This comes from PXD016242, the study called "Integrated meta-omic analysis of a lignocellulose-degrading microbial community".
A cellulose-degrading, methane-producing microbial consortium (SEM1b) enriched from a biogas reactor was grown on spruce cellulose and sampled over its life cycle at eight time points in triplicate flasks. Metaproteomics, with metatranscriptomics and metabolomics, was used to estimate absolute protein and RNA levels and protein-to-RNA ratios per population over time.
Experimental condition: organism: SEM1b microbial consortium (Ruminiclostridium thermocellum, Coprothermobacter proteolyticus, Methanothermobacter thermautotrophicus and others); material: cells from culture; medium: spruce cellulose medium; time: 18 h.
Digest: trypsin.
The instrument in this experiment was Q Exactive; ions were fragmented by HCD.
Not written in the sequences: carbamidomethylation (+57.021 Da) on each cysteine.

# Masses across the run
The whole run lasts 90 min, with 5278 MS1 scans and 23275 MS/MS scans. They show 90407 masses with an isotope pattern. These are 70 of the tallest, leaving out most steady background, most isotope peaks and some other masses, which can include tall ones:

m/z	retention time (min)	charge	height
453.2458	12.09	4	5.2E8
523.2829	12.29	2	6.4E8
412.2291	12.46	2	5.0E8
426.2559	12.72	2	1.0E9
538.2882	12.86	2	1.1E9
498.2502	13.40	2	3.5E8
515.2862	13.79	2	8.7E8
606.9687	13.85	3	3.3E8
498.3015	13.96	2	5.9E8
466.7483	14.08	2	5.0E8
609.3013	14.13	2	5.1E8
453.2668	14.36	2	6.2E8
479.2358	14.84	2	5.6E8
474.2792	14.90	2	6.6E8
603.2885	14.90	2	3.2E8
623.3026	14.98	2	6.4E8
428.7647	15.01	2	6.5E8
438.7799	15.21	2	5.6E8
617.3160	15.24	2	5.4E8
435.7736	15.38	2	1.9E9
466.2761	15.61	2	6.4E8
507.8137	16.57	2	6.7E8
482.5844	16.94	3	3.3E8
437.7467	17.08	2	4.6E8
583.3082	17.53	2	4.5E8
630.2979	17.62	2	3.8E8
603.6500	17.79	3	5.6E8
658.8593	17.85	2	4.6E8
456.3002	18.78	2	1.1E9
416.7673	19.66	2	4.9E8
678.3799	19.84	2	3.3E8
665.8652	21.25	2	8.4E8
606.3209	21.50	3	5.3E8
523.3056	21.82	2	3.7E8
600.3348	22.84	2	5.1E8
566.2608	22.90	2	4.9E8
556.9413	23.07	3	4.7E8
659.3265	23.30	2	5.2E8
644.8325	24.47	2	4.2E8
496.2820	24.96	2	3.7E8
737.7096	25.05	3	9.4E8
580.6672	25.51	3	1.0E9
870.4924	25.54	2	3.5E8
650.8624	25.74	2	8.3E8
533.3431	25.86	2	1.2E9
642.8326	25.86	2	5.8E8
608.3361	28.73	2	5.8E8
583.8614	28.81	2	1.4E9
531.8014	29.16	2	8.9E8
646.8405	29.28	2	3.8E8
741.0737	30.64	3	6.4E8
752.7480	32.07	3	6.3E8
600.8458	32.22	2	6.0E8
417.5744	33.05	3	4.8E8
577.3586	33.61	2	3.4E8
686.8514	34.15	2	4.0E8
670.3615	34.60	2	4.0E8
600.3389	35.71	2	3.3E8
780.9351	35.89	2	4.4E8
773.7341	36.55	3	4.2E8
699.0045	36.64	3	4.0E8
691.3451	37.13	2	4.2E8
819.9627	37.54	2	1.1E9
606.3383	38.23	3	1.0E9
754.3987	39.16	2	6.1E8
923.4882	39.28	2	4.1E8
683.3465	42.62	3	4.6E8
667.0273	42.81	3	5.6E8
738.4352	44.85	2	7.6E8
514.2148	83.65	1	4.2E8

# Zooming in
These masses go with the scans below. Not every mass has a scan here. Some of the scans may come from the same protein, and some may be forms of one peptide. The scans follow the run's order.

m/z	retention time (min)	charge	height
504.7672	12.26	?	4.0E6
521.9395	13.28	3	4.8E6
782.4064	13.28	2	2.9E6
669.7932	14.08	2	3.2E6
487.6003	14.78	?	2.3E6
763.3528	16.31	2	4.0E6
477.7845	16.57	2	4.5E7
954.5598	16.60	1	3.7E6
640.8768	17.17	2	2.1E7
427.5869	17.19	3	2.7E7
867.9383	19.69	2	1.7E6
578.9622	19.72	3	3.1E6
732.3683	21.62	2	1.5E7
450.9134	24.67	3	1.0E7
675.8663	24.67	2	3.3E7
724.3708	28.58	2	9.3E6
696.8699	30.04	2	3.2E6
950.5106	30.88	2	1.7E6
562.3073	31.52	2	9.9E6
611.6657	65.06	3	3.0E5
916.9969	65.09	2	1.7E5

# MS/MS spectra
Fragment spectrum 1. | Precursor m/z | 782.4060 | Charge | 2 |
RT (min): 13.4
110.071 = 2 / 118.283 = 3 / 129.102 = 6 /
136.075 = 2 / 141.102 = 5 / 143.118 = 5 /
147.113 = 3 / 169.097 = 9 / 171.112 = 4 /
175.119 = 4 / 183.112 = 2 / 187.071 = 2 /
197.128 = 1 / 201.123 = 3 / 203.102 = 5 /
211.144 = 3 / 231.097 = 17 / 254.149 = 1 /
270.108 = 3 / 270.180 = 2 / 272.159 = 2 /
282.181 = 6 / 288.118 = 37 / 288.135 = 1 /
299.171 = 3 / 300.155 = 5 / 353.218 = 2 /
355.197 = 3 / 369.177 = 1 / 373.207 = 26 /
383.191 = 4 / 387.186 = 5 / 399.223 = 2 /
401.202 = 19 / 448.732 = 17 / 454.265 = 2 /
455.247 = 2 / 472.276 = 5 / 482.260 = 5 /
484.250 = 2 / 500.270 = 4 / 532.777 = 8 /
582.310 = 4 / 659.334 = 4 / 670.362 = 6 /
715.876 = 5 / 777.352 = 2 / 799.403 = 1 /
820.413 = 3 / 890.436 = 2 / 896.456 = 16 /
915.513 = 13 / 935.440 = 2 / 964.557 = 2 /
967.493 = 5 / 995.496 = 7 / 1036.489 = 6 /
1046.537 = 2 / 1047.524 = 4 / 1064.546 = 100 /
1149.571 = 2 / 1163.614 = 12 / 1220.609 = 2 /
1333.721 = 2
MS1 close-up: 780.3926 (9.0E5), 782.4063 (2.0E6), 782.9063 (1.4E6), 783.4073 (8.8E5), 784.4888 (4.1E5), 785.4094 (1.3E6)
Ions assigned: 175.12 = y1, 670.36 = y6, 799.40 = y7, 896.46 = y8, 448.73 = y8 2+, 967.49 = y9, 484.25 = y9 2+, 1064.55 = y10, 532.78 = y10 2+, 1163.61 = y11, 582.31 = y11 2+, 1333.72 = y13, 231.10 = b2, 288.12 = b3, 401.20 = b4, 500.27 = b5, 1046.54 = y10-H2O, 1047.52 = y10-NH3, 270.11 = b3-H2O, 383.19 = b4-H2O, 482.26 = b5-H2O, 203.10 = a2, 373.21 = a4, 472.28 = a5, 141.10 = internal PA-CO, 143.12 = internal GI-CO, 169.10 = internal PA, 171.11 = internal GI, 187.07 = internal EG, 197.13 = internal VP, 270.18 = internal GIV, 300.16 = internal EGI, 399.22 = internal EGIV, 110.07 = imm(H)
Candidate peptides: {"TEGIVPAPESSHAIR": "99%"}
Source protein: Tryptophan synthase beta chain (trpB, A3DER4, Acetivibrio thermocellus)

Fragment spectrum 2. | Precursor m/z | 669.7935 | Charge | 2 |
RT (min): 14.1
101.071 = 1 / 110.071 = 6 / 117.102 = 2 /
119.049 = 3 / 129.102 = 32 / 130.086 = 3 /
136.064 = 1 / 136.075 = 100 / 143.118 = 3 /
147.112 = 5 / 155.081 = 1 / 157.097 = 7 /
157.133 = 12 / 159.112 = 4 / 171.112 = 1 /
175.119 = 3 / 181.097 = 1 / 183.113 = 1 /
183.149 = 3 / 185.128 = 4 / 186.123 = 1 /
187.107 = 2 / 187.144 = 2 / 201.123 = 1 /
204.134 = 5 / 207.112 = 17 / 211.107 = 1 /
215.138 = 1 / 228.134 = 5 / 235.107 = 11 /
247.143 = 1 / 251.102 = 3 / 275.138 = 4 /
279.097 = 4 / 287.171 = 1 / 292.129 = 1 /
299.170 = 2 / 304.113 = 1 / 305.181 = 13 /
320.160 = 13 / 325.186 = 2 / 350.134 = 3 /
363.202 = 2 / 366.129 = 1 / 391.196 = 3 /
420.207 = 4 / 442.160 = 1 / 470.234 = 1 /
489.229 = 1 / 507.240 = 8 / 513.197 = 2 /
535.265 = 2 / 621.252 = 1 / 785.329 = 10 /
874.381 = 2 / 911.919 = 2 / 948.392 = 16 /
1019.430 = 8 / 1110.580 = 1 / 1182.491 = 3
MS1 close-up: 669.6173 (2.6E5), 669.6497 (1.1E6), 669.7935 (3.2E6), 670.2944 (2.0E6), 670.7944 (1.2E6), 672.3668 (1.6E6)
Ions assigned: 147.11 = y1, 204.13 = y2, 305.18 = y3, 420.21 = y4, 507.24 = y5, 785.33 = y7, 948.39 = y8, 1019.43 = y9, 1182.49 = y10, 157.10 = b2, 320.16 = b3, 391.20 = b4, 130.09 = y1-NH3, 186.12 = y2-H2O, 187.11 = y2-NH3, 287.17 = y3-H2O, 489.23 = y5-H2O, 129.10 = a2, 363.20 = a4, 207.11 = internal YA-CO, 235.11 = internal YA, 251.10 = internal YS, 279.10 = internal YD, 304.11 = internal SDT, 350.13 = internal AYD, 366.13 = internal DYS, 442.16 = internal YDY, 513.20 = internal YAYD, 136.08 = imm(Y)
Candidate peptides: {"GVYAYDYSDTGK": "99%"}
Source protein: Tryptophan synthase beta chain (trpB, A3DER4, Acetivibrio thermocellus)

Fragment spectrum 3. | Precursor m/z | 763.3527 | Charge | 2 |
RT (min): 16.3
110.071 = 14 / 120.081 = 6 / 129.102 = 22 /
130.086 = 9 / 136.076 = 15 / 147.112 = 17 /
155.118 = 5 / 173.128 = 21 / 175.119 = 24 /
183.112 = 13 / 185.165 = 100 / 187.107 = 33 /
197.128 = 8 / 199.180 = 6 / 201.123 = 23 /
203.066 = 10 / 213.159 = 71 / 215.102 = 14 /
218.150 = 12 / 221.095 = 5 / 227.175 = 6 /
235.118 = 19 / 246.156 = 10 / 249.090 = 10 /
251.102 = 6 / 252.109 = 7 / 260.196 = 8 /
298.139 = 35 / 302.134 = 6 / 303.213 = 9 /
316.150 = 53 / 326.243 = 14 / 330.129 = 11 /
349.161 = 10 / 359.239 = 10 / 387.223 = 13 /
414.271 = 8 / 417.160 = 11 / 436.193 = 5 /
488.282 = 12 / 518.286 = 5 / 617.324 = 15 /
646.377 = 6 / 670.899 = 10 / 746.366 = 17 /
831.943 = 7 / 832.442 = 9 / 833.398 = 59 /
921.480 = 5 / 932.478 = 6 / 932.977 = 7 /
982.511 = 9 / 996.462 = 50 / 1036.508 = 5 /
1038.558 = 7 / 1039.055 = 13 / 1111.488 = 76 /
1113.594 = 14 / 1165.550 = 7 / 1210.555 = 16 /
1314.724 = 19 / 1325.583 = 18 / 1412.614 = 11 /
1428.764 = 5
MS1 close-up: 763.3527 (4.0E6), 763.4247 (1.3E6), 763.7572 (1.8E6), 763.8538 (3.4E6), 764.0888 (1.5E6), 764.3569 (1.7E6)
Ions assigned: 175.12 = y1, 246.16 = y2, 359.24 = y3, 488.28 = y4, 617.32 = y5, 746.37 = y6, 833.40 = y7, 996.46 = y8, 1111.49 = y9, 1210.56 = y10, 1325.58 = y11, 1412.61 = y12, 201.12 = b2, 316.15 = b3, 183.11 = b2-H2O, 298.14 = b3-H2O, 173.13 = a2, 187.11 = internal DV-CO, 203.07 = internal SD, 215.10 = internal DV, 251.10 = internal YS, 302.13 = internal SDV, 330.13 = internal DVD, 417.16 = internal SDVD, 136.08 = imm(Y)
Candidate peptides: {"LSDVDYSEEEIAR": "99%"}
Source protein: Tryptophan synthase beta chain (trpB, A3DER4, Acetivibrio thermocellus)
Probable second peptide in the scan: VIIVNSPHNPTGSVLNKEELK [z=3] - 147.11 = y1, 213.16 = b2, 260.20 = y2, 326.24 = b3, 646.38 = y5, 1314.72 = y12, 1428.76 = y13

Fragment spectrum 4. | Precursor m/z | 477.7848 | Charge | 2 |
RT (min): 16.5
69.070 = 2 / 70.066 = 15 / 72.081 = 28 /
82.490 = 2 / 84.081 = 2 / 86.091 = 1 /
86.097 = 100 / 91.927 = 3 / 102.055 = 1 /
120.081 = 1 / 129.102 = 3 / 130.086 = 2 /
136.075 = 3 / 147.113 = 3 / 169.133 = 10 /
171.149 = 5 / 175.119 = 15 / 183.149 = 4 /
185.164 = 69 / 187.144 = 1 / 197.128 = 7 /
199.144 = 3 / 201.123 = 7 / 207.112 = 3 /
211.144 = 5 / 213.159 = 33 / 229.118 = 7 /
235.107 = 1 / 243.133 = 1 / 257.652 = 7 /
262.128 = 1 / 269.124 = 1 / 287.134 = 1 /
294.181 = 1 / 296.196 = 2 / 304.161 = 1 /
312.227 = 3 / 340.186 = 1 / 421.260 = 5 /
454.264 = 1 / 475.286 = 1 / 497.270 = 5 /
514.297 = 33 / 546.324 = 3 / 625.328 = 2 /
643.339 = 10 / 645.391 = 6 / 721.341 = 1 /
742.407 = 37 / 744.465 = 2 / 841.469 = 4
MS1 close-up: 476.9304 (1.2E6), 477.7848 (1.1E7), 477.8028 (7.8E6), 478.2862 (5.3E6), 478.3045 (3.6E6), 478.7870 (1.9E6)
Ions assigned: 175.12 = y1, 304.16 = y2, 514.30 = y4, 257.65 = y4 2+, 643.34 = y5, 742.41 = y6, 841.47 = y7, 213.16 = b2, 312.23 = b3, 287.13 = y2-NH3, 497.27 = y4-NH3, 625.33 = y5-H2O, 185.16 = a2, 171.15 = internal VV-CO, 183.15 = internal PL-CO, 199.14 = internal VV, 201.12 = internal VE-CO, 211.14 = internal PL, 229.12 = internal VE, 243.13 = internal LE, 340.19 = internal EPL, 70.07 = imm(P), 72.08 = imm(V), 86.10 = imm(L/I), 102.06 = imm(E)
Candidate peptides: {"IVVEPLER": "99%"}
Source protein: DNA-directed RNA polymerase subunit alpha (rpoA, F4LSW3, Tepidanaerobacter acetatoxydans)

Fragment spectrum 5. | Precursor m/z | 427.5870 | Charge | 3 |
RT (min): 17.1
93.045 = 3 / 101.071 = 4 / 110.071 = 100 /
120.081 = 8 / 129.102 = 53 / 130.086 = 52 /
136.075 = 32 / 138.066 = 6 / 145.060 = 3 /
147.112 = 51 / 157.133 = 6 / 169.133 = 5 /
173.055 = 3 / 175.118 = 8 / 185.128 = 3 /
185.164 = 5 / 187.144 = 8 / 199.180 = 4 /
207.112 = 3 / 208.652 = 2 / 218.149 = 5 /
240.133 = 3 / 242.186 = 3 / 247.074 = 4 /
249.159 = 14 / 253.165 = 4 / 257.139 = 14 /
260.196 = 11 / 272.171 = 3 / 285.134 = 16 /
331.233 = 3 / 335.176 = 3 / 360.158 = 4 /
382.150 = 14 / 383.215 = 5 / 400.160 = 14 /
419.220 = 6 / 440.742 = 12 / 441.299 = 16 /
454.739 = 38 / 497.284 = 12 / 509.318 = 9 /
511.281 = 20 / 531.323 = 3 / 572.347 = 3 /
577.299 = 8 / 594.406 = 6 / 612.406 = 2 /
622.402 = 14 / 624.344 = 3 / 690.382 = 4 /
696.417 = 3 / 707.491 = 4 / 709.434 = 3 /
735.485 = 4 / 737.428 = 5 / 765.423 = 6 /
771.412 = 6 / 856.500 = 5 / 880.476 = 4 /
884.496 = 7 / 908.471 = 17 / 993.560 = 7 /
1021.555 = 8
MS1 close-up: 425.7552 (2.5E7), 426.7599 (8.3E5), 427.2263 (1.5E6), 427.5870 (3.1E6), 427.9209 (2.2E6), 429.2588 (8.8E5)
Ions assigned: 147.11 = y1, 260.20 = y2, 187.14 = y3 2+, 612.41 = y6, 441.30 = y8 2+, 572.35 = y10 2+, 285.13 = b2, 400.16 = b3, 335.18 = b5 2+, 419.22 = b7 2+, 908.47 = b8, 454.74 = b8 2+, 1021.56 = b9, 511.28 = b9 2+, 129.10 = y1-H2O, 130.09 = y1-NH3, 242.19 = y2-H2O, 382.15 = b3-H2O, 257.14 = a2, 880.48 = a8, 993.56 = a9, 157.13 = internal AI-CO, 185.13 = internal AI, 240.13 = internal PAA, 110.07 = imm(H), 120.08 = imm(F)
Candidate peptides: {"HFDLRPAAIIK": "99%"}
Source protein: S-adenosylmethionine synthase (metK, A0A1H2QWW9, Tepidimicrobium xylanilyticum)

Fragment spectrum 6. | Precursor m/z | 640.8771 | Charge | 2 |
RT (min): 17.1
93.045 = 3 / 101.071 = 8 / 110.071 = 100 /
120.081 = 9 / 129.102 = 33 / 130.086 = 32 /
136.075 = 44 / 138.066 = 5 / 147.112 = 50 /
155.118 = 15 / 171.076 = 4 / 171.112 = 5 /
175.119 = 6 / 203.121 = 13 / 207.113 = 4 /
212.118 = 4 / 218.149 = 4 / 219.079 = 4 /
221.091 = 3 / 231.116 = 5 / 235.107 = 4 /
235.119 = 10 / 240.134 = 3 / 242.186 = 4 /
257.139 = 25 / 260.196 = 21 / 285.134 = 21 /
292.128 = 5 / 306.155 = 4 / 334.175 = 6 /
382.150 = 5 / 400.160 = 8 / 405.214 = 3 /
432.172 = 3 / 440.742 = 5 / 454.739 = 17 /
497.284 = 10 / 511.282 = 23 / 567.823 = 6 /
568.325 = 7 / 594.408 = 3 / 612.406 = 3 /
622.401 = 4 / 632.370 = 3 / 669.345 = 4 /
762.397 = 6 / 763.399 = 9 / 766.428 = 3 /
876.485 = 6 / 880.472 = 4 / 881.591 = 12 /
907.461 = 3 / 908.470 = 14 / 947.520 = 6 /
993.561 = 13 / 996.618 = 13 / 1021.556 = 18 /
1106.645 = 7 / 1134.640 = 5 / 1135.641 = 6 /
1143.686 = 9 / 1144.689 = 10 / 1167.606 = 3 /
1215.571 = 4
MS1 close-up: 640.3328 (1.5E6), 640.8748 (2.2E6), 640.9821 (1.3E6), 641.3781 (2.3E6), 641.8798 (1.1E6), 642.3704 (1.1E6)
Same neutral mass as scan 5, in a different charge state and at about the same time. Recurring here: that scan's b3, b8, b8 2+, b9, b9 2+, y1, y2 and y6.
Ions assigned: 147.11 = y1, 260.20 = y2, 612.41 = y6, 881.59 = y8, 996.62 = y9, 1143.69 = y10, 285.13 = b2, 400.16 = b3, 669.35 = b5, 908.47 = b8, 454.74 = b8 2+, 1021.56 = b9, 511.28 = b9 2+, 1134.64 = b10, 567.82 = b10 2+, 129.10 = y1-H2O, 130.09 = y1-NH3, 242.19 = y2-H2O, 382.15 = b3-H2O, 257.14 = a2, 880.47 = a8, 993.56 = a9, 1106.65 = a10, 240.13 = internal PAA, 110.07 = imm(H), 120.08 = imm(F), 568.33 = b10 2+ 13C, 1135.64 = b10 13C, 1144.69 = y10 13C
Candidate peptides: {"HFDLRPAAIIK": "99%"}
Source protein: S-adenosylmethionine synthase (metK, A0A1H2QWW9, Tepidimicrobium xylanilyticum)

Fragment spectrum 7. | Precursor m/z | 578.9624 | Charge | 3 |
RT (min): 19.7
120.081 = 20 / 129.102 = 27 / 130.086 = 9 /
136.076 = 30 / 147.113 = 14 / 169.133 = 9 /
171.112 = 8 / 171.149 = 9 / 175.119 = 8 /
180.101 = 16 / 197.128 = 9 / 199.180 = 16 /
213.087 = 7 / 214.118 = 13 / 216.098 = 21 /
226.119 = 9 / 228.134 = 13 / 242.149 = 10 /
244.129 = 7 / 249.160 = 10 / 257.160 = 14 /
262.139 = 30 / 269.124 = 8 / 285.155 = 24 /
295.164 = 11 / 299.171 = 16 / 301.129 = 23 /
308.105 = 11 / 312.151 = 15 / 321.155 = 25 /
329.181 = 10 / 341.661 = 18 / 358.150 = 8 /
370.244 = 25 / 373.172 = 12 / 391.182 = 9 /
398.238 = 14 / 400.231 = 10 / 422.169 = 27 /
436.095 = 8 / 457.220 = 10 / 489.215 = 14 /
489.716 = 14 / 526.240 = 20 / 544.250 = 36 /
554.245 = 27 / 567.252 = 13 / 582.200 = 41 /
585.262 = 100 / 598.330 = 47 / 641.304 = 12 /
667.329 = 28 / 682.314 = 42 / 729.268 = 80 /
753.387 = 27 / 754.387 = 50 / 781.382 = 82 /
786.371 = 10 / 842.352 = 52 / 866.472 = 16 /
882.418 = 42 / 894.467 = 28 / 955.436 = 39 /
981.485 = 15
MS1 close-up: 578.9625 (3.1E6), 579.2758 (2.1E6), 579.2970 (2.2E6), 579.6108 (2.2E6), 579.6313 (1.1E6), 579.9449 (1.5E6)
Ions assigned: 147.11 = y1, 262.14 = y2, 391.18 = y3, 554.25 = y4, 667.33 = y5, 882.42 = y7, 981.49 = y8, 301.13 = b2, 358.15 = b3, 457.22 = b4, 544.25 = b5, 641.30 = b6, 321.16 = b6 2+, 754.39 = b7, 129.10 = y1-H2O, 130.09 = y1-NH3, 244.13 = y2-H2O, 373.17 = y3-H2O, 526.24 = b5-H2O, 312.15 = b6-H2O 2+, 786.37 = b14-NH3 2+, 329.18 = internal SQL, 136.08 = imm(Y)
Candidate peptides: {"YHGVSPIVSQLYEDK": "99%"}
Source protein: Tryptophan synthase beta chain (trpB, A3DER4, Acetivibrio thermocellus)

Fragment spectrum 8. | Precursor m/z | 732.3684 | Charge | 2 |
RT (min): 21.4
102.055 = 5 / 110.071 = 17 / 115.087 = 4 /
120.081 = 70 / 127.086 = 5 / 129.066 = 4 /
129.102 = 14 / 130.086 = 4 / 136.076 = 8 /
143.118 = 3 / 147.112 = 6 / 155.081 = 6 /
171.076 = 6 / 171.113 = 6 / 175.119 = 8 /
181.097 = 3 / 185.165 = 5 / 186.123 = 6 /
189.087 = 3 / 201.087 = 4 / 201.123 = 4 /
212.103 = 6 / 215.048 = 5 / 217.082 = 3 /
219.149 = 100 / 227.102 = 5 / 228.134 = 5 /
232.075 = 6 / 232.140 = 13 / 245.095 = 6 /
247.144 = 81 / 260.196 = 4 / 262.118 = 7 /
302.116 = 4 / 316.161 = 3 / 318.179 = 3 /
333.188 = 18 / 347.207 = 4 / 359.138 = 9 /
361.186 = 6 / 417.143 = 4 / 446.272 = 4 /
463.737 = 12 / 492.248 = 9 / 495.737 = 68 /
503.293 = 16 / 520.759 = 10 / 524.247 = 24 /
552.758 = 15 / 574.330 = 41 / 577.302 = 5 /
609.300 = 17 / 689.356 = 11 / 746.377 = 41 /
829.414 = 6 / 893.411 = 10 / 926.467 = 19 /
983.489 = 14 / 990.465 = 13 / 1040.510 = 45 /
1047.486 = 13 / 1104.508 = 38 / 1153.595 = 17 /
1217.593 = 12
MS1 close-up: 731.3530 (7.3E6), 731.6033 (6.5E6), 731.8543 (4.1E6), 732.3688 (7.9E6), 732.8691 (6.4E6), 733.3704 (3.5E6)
Ions assigned: 175.12 = y1, 232.14 = y2, 333.19 = y3, 446.27 = y4, 503.29 = y5, 574.33 = y6, 689.36 = y7, 746.38 = y8, 893.41 = y9, 990.47 = y10, 495.74 = y10 2+, 1047.49 = y11, 524.25 = y11 2+, 1104.51 = y12, 552.76 = y12 2+, 1217.59 = y13, 609.30 = y13 2+, 247.14 = b2, 316.16 = y3-NH3, 829.41 = y9-CH4SO, 926.47 = y10-CH4SO, 463.74 = y10-CH4SO 2+, 983.49 = y11-CH4SO, 492.25 = y11-CH4SO 2+, 1040.51 = y12-CH4SO, 520.76 = y12-CH4SO 2+, 1153.60 = y13-CH4SO, 577.30 = y13-CH4SO 2+, 219.15 = a2, 127.09 = internal GP-CO, 129.07 = internal AG, 143.12 = internal IG-CO, 155.08 = internal GP, 171.11 = internal IG, 212.10 = internal GGP, 228.13 = internal IGG, 245.10 = internal PM(+15.99), 302.12 = internal GPM(+15.99), 359.14 = internal GGPM(+15.99), 417.14 = internal PM(+15.99)GD, 120.08 = imm(F)
Candidate peptides: {"FVIGGPM(+15.99)GDAGLTGR": "99%"}
Source protein: S-adenosylmethionine synthase (metK, A0A1H2QWW9, Tepidimicrobium xylanilyticum)

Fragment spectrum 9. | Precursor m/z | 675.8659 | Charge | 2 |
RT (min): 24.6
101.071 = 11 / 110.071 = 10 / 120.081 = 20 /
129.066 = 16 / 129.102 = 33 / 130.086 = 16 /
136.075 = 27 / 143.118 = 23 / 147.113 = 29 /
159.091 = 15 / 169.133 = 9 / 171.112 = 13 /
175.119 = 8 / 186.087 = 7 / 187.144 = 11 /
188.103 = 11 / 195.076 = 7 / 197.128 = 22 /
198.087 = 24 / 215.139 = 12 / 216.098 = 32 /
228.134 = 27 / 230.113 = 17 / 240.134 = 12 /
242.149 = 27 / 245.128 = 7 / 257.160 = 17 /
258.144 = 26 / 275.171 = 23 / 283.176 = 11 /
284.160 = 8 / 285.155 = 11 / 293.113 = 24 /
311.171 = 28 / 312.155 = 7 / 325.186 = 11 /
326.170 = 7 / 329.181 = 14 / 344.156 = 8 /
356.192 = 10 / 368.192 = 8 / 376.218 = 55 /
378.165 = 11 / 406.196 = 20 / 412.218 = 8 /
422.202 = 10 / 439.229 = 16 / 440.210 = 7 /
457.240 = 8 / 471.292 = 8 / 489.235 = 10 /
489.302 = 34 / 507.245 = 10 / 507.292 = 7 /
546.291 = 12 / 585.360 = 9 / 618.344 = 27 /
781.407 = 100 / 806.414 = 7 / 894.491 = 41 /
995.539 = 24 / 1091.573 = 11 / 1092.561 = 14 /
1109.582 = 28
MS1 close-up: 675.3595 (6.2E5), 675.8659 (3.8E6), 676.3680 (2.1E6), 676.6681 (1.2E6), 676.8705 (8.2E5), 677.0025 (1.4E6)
Ions assigned: 147.11 = y1, 275.17 = y2, 376.22 = y3, 489.30 = y4, 618.34 = y5, 781.41 = y6, 894.49 = y7, 995.54 = y8, 1109.58 = y9, 129.07 = b2, 242.15 = b3, 356.19 = b4, 457.24 = b5, 129.10 = y1-H2O, 130.09 = y1-NH3, 257.16 = y2-H2O, 258.14 = y2-NH3, 471.29 = y4-H2O, 1091.57 = y9-H2O, 1092.56 = y9-NH3, 546.29 = y9-H2O 2+, 439.23 = b5-H2O, 440.21 = b5-NH3, 101.07 = a2, 143.12 = internal GI-CO, 171.11 = internal GI, 187.14 = internal TI-CO, 188.10 = internal NT-CO, 197.13 = internal TI-H2O, 198.09 = internal NT-H2O, 215.14 = internal TI, 216.10 = internal NT, 228.13 = internal IN, 230.11 = internal TQ, 285.16 = internal GIN, 293.11 = internal YE, 311.17 = internal INT-H2O, 329.18 = internal INT, 406.20 = internal IYE, 507.25 = internal TIYE, 136.08 = imm(Y)
Candidate peptides: {"AGINTIYELTQK": "99%"}
Source protein: DNA-directed RNA polymerase subunit alpha (rpoA, F4LSW3, Tepidanaerobacter acetatoxydans)

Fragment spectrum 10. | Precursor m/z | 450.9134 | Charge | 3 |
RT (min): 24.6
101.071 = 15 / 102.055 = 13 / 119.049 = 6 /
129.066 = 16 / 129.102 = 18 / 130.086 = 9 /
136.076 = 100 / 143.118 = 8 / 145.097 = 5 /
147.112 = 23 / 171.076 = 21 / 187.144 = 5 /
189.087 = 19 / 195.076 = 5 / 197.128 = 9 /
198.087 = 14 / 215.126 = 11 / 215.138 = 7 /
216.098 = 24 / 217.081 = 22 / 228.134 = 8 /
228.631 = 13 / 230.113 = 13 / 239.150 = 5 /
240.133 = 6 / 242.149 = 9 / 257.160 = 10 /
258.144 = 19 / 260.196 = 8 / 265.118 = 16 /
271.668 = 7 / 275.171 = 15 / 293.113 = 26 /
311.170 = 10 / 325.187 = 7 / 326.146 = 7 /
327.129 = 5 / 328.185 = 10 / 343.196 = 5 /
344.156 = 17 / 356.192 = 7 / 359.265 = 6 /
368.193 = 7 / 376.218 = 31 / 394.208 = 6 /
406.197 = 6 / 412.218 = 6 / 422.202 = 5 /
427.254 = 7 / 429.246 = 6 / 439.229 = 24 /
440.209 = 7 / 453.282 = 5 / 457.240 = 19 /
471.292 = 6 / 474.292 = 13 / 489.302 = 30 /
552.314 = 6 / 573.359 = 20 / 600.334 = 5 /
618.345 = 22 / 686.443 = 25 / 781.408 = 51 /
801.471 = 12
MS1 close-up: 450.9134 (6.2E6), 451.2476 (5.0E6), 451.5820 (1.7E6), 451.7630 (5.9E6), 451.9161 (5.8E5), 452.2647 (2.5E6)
Same neutral mass as scan 9, at another charge and at about the same time. Shared peaks include scan 9's b4, b5, y1, y2, y3, y4, y5 and y6.
Ions assigned: 147.11 = y1, 275.17 = y2, 376.22 = y3, 489.30 = y4, 618.35 = y5, 781.41 = y6, 129.07 = b2, 242.15 = b3, 356.19 = b4, 457.24 = b5, 129.10 = y1-H2O, 130.09 = y1-NH3, 257.16 = y2-H2O, 258.14 = y2-NH3, 471.29 = y4-H2O, 600.33 = y5-H2O, 439.23 = b5-H2O, 440.21 = b5-NH3, 552.31 = b6-H2O, 101.07 = a2, 429.25 = a5, 187.14 = internal TI-CO, 197.13 = internal TI-H2O, 198.09 = internal NT-H2O, 215.14 = internal TI, 216.10 = internal NT, 228.13 = internal IN, 230.11 = internal TQ, 265.12 = internal YE-CO, 293.11 = internal YE, 325.19 = internal LTQ-H2O, 343.20 = internal LTQ, 406.20 = internal IYE, 102.06 = imm(E), 136.08 = imm(Y)
Candidate peptides: {"AGINTIYELTQK": "99%"}
Source protein: DNA-directed RNA polymerase subunit alpha (rpoA, F4LSW3, Tepidanaerobacter acetatoxydans)

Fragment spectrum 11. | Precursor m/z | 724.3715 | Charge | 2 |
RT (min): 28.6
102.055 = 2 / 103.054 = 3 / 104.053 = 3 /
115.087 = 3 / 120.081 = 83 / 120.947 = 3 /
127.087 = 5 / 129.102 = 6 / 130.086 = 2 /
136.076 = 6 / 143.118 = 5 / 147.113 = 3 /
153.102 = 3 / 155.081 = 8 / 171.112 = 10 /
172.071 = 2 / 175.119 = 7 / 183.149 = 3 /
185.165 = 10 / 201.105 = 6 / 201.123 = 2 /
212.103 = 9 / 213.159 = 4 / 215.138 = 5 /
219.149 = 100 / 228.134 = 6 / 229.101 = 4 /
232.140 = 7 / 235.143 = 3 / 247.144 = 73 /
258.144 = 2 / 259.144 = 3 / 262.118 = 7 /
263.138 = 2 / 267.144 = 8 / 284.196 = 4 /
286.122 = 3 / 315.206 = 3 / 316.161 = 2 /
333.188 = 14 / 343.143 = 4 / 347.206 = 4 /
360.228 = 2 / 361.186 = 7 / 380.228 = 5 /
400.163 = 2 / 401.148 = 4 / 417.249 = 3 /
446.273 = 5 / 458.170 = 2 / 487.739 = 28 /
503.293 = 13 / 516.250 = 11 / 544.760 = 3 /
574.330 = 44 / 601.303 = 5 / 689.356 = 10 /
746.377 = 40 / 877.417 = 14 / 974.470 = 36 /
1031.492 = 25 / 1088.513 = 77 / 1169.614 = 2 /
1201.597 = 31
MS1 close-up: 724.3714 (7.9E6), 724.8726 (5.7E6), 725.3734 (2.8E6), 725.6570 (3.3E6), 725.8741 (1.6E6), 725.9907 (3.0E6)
Against scan 8, the neutral mass is about 15.99 Da lighter. Shared peaks include scan 8's y1, y2, y3, y4, y5, y6, y7 and y8. Shifted by that mass, divided by the ion's charge: that scan's y9 to 877.42, y10 to 974.47, y10 2+ to 487.74, y11 to 1031.49, y11 2+ to 516.25.
Ions assigned: 175.12 = y1, 232.14 = y2, 333.19 = y3, 446.27 = y4, 503.29 = y5, 574.33 = y6, 689.36 = y7, 746.38 = y8, 877.42 = y9, 974.47 = y10, 487.74 = y10 2+, 1031.49 = y11, 516.25 = y11 2+, 1088.51 = y12, 544.76 = y12 2+, 1201.60 = y13, 601.30 = y13 2+, 247.14 = b2, 360.23 = b3, 417.25 = b4, 316.16 = y3-NH3, 219.15 = a2, 127.09 = internal GP-CO, 143.12 = internal IG-CO, 155.08 = internal GP, 171.11 = internal IG, 185.17 = internal VI-CO, 201.11 = internal PM-CO, 212.10 = internal GGP, 213.16 = internal VI, 215.14 = internal LT, 228.13 = internal IGG, 229.10 = internal PM, 286.12 = internal GPM, 343.14 = internal GGPM, 401.15 = internal PMGD, 104.05 = imm(M), 120.08 = imm(F)
Candidate peptides: {"FVIGGPMGDAGLTGR": "99%"}
Source protein: S-adenosylmethionine synthase (metK, A0A1H2QWW9, Tepidimicrobium xylanilyticum)

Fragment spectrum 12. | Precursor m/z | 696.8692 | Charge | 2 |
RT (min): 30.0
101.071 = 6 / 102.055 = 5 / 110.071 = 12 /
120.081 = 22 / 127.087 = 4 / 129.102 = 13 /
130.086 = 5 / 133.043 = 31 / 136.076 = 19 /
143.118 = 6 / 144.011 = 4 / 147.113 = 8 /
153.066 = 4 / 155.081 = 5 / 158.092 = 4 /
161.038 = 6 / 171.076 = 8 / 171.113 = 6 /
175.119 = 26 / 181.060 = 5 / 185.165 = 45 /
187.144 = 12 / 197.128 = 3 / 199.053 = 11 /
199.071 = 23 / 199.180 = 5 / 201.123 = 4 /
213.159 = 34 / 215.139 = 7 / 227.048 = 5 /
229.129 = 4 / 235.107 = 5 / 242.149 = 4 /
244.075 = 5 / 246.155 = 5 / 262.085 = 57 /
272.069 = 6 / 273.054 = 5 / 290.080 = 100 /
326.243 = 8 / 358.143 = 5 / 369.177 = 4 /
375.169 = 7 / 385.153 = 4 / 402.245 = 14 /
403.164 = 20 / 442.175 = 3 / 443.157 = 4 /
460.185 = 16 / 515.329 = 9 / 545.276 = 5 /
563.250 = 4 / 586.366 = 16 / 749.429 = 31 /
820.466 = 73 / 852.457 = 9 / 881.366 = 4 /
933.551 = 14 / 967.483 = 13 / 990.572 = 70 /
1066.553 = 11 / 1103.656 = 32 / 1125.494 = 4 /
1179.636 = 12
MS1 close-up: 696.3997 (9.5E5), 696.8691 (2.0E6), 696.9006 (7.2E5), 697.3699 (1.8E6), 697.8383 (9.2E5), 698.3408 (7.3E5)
Ions assigned: 175.12 = y1, 246.16 = y2, 402.25 = y4, 515.33 = y5, 586.37 = y6, 749.43 = y7, 820.47 = y8, 933.55 = y9, 990.57 = y10, 1103.66 = y11, 290.08 = b2, 403.16 = b3, 460.19 = b4, 158.09 = y1-NH3, 229.13 = y2-NH3, 272.07 = b2-H2O, 385.15 = b3-H2O, 442.18 = b4-H2O, 133.04 = a1, 262.09 = a2, 375.17 = a3, 143.12 = internal IG-CO, 171.11 = internal IG, 235.11 = internal AY, 242.15 = internal GIA, 102.06 = imm(E), 136.08 = imm(Y)
Candidate peptides: {"CEIGIAYAIGVAR": "99%"}
Source protein: S-adenosylmethionine synthase (metK, A0A1H2QWW9, Tepidimicrobium xylanilyticum)

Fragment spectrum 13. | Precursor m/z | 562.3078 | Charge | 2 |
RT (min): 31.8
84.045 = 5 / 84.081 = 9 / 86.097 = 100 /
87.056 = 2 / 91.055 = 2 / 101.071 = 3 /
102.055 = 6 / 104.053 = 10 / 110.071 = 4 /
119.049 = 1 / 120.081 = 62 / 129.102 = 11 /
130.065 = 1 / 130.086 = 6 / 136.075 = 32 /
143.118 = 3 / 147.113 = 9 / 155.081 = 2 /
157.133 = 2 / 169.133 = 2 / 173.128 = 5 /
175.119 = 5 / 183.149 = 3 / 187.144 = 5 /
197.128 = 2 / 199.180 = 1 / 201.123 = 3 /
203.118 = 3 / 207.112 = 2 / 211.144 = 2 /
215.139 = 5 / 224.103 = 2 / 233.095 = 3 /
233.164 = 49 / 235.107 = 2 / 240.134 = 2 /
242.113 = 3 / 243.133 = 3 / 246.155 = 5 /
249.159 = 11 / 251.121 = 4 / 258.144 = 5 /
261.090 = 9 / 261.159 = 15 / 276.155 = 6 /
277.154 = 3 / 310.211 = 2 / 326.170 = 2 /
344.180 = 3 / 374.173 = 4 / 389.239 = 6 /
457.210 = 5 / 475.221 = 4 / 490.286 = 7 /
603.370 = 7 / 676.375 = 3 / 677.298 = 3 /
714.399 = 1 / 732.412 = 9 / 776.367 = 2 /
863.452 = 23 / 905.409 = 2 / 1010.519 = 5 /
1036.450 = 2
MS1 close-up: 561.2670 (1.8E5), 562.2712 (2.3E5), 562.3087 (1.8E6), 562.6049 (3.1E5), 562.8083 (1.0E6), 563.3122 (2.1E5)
Ions assigned: 147.11 = y1, 276.16 = y2, 389.24 = y3, 490.29 = y4, 603.37 = y5, 732.41 = y6, 863.45 = y7, 1010.52 = y8, 261.16 = b2, 129.10 = y1-H2O, 130.09 = y1-NH3, 258.14 = y2-H2O, 714.40 = y6-H2O, 233.16 = a2, 187.14 = internal LT-CO, 197.13 = internal LT-H2O, 215.14 = internal LT, 233.10 = internal ME-CO, 243.13 = internal EL, 261.09 = internal ME, 326.17 = internal ELT-H2O, 344.18 = internal ELT, 374.17 = internal MEL, 475.22 = internal MELT, 84.05 = imm(E-H2O), 84.08 = imm(K-NH3), 86.10 = imm(L/I), 102.06 = imm(E), 104.05 = imm(M), 120.08 = imm(F)
Candidate peptides: {"LFMELTLEK": "99%"}
Source protein: DNA-directed RNA polymerase subunit alpha (rpoA, F4LSW3, Tepidanaerobacter acetatoxydans)

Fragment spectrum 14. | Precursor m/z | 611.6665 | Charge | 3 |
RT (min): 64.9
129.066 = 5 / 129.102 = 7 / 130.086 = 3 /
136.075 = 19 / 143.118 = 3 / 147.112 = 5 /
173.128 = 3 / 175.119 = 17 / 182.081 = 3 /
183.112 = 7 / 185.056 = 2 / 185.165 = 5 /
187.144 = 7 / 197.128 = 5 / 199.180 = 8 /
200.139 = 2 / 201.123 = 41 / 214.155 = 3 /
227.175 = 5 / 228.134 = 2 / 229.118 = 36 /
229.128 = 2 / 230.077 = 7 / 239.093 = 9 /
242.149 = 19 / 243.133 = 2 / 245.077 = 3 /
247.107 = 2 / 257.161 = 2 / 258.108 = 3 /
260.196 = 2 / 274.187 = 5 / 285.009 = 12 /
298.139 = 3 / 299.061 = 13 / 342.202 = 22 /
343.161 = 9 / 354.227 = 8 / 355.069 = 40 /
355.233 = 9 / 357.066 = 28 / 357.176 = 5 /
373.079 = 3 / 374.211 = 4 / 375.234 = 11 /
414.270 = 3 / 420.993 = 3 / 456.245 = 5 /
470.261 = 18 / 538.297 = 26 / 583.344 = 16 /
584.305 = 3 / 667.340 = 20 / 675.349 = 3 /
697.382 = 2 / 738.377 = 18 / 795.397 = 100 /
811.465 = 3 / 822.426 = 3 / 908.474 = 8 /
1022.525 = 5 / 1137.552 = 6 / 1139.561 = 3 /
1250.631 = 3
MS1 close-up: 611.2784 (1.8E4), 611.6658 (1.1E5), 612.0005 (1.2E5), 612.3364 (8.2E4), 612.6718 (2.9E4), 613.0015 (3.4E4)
Ions assigned: 175.12 = y1, 274.19 = y2, 375.23 = y3, 538.30 = y4, 667.34 = y5, 738.38 = y6, 795.40 = y7, 908.47 = y8, 1022.53 = y9, 1137.55 = y10, 1250.63 = y11, 229.12 = b2, 342.20 = b3, 470.26 = b4, 583.34 = b5, 257.16 = y2-NH3, 201.12 = a2, 129.07 = internal GA, 199.18 = internal LL-CO, 200.14 = internal NI-CO, 214.16 = internal LQ-CO, 227.18 = internal LL, 228.13 = internal NI, 230.08 = internal DN, 242.15 = internal LQ, 258.11 = internal GAE, 343.16 = internal IDN, 355.23 = internal LLQ, 456.25 = internal IIDN, 136.08 = imm(Y)
Candidate peptides: {"DLLQIIDNIGAEYTVR": "99%"}
Source protein: DUF2117 domain-containing protein (HA285_07460, A0A7J4MXE3, Methanothermobacter thermautotrophicus)

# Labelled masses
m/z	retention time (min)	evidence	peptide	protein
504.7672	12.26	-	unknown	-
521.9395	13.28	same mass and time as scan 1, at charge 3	TEGIVPAPESSHAIR	trpB
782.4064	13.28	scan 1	TEGIVPAPESSHAIR	trpB
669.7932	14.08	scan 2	GVYAYDYSDTGK	trpB
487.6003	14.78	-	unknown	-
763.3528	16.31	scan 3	LSDVDYSEEEIAR	trpB
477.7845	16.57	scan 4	IVVEPLER	rpoA
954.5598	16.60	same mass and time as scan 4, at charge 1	IVVEPLER	rpoA
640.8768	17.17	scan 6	HFDLRPAAIIK	metK
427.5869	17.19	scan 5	HFDLRPAAIIK	metK
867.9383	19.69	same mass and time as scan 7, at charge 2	YHGVSPIVSQLYEDK	trpB
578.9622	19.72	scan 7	YHGVSPIVSQLYEDK	trpB
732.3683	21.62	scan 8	FVIGGPM(+15.99)GDAGLTGR	metK
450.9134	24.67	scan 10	AGINTIYELTQK	rpoA
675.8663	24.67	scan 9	AGINTIYELTQK	rpoA
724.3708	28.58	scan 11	FVIGGPMGDAGLTGR	metK
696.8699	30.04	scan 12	CEIGIAYAIGVAR	metK
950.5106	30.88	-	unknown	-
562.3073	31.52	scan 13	LFMELTLEK	rpoA
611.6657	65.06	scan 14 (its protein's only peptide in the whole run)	DLLQIIDNIGAEYTVR	DUF2117 domain-containing protein (A0A7J4MXE3) (rests on one peptide)
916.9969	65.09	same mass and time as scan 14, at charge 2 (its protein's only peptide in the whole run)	DLLQIIDNIGAEYTVR	DUF2117 domain-containing protein (A0A7J4MXE3) (rests on one peptide)

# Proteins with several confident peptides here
- Scans 1, 2, 3 and 7: 4 peptides of Tryptophan synthase beta chain (trpB, A3DER4, Acetivibrio thermocellus). These scans cover residues 305-316, 342-356, 378-392 and 433-445 of its 454 residues.
- Scans 4, 9, 10 and 13: 3 peptides of DNA-directed RNA polymerase subunit alpha (rpoA, F4LSW3, Tepidanaerobacter acetatoxydans). These scans cover residues 23-30, 136-144 and 269-280 of its 315 residues.
- Scans 5, 6, 8, 11 and 12: 3 peptides of S-adenosylmethionine synthase (metK, A0A1H2QWW9, Tepidimicrobium xylanilyticum). These scans cover residues 240-254, 304-316 and 342-352 of its 395 residues.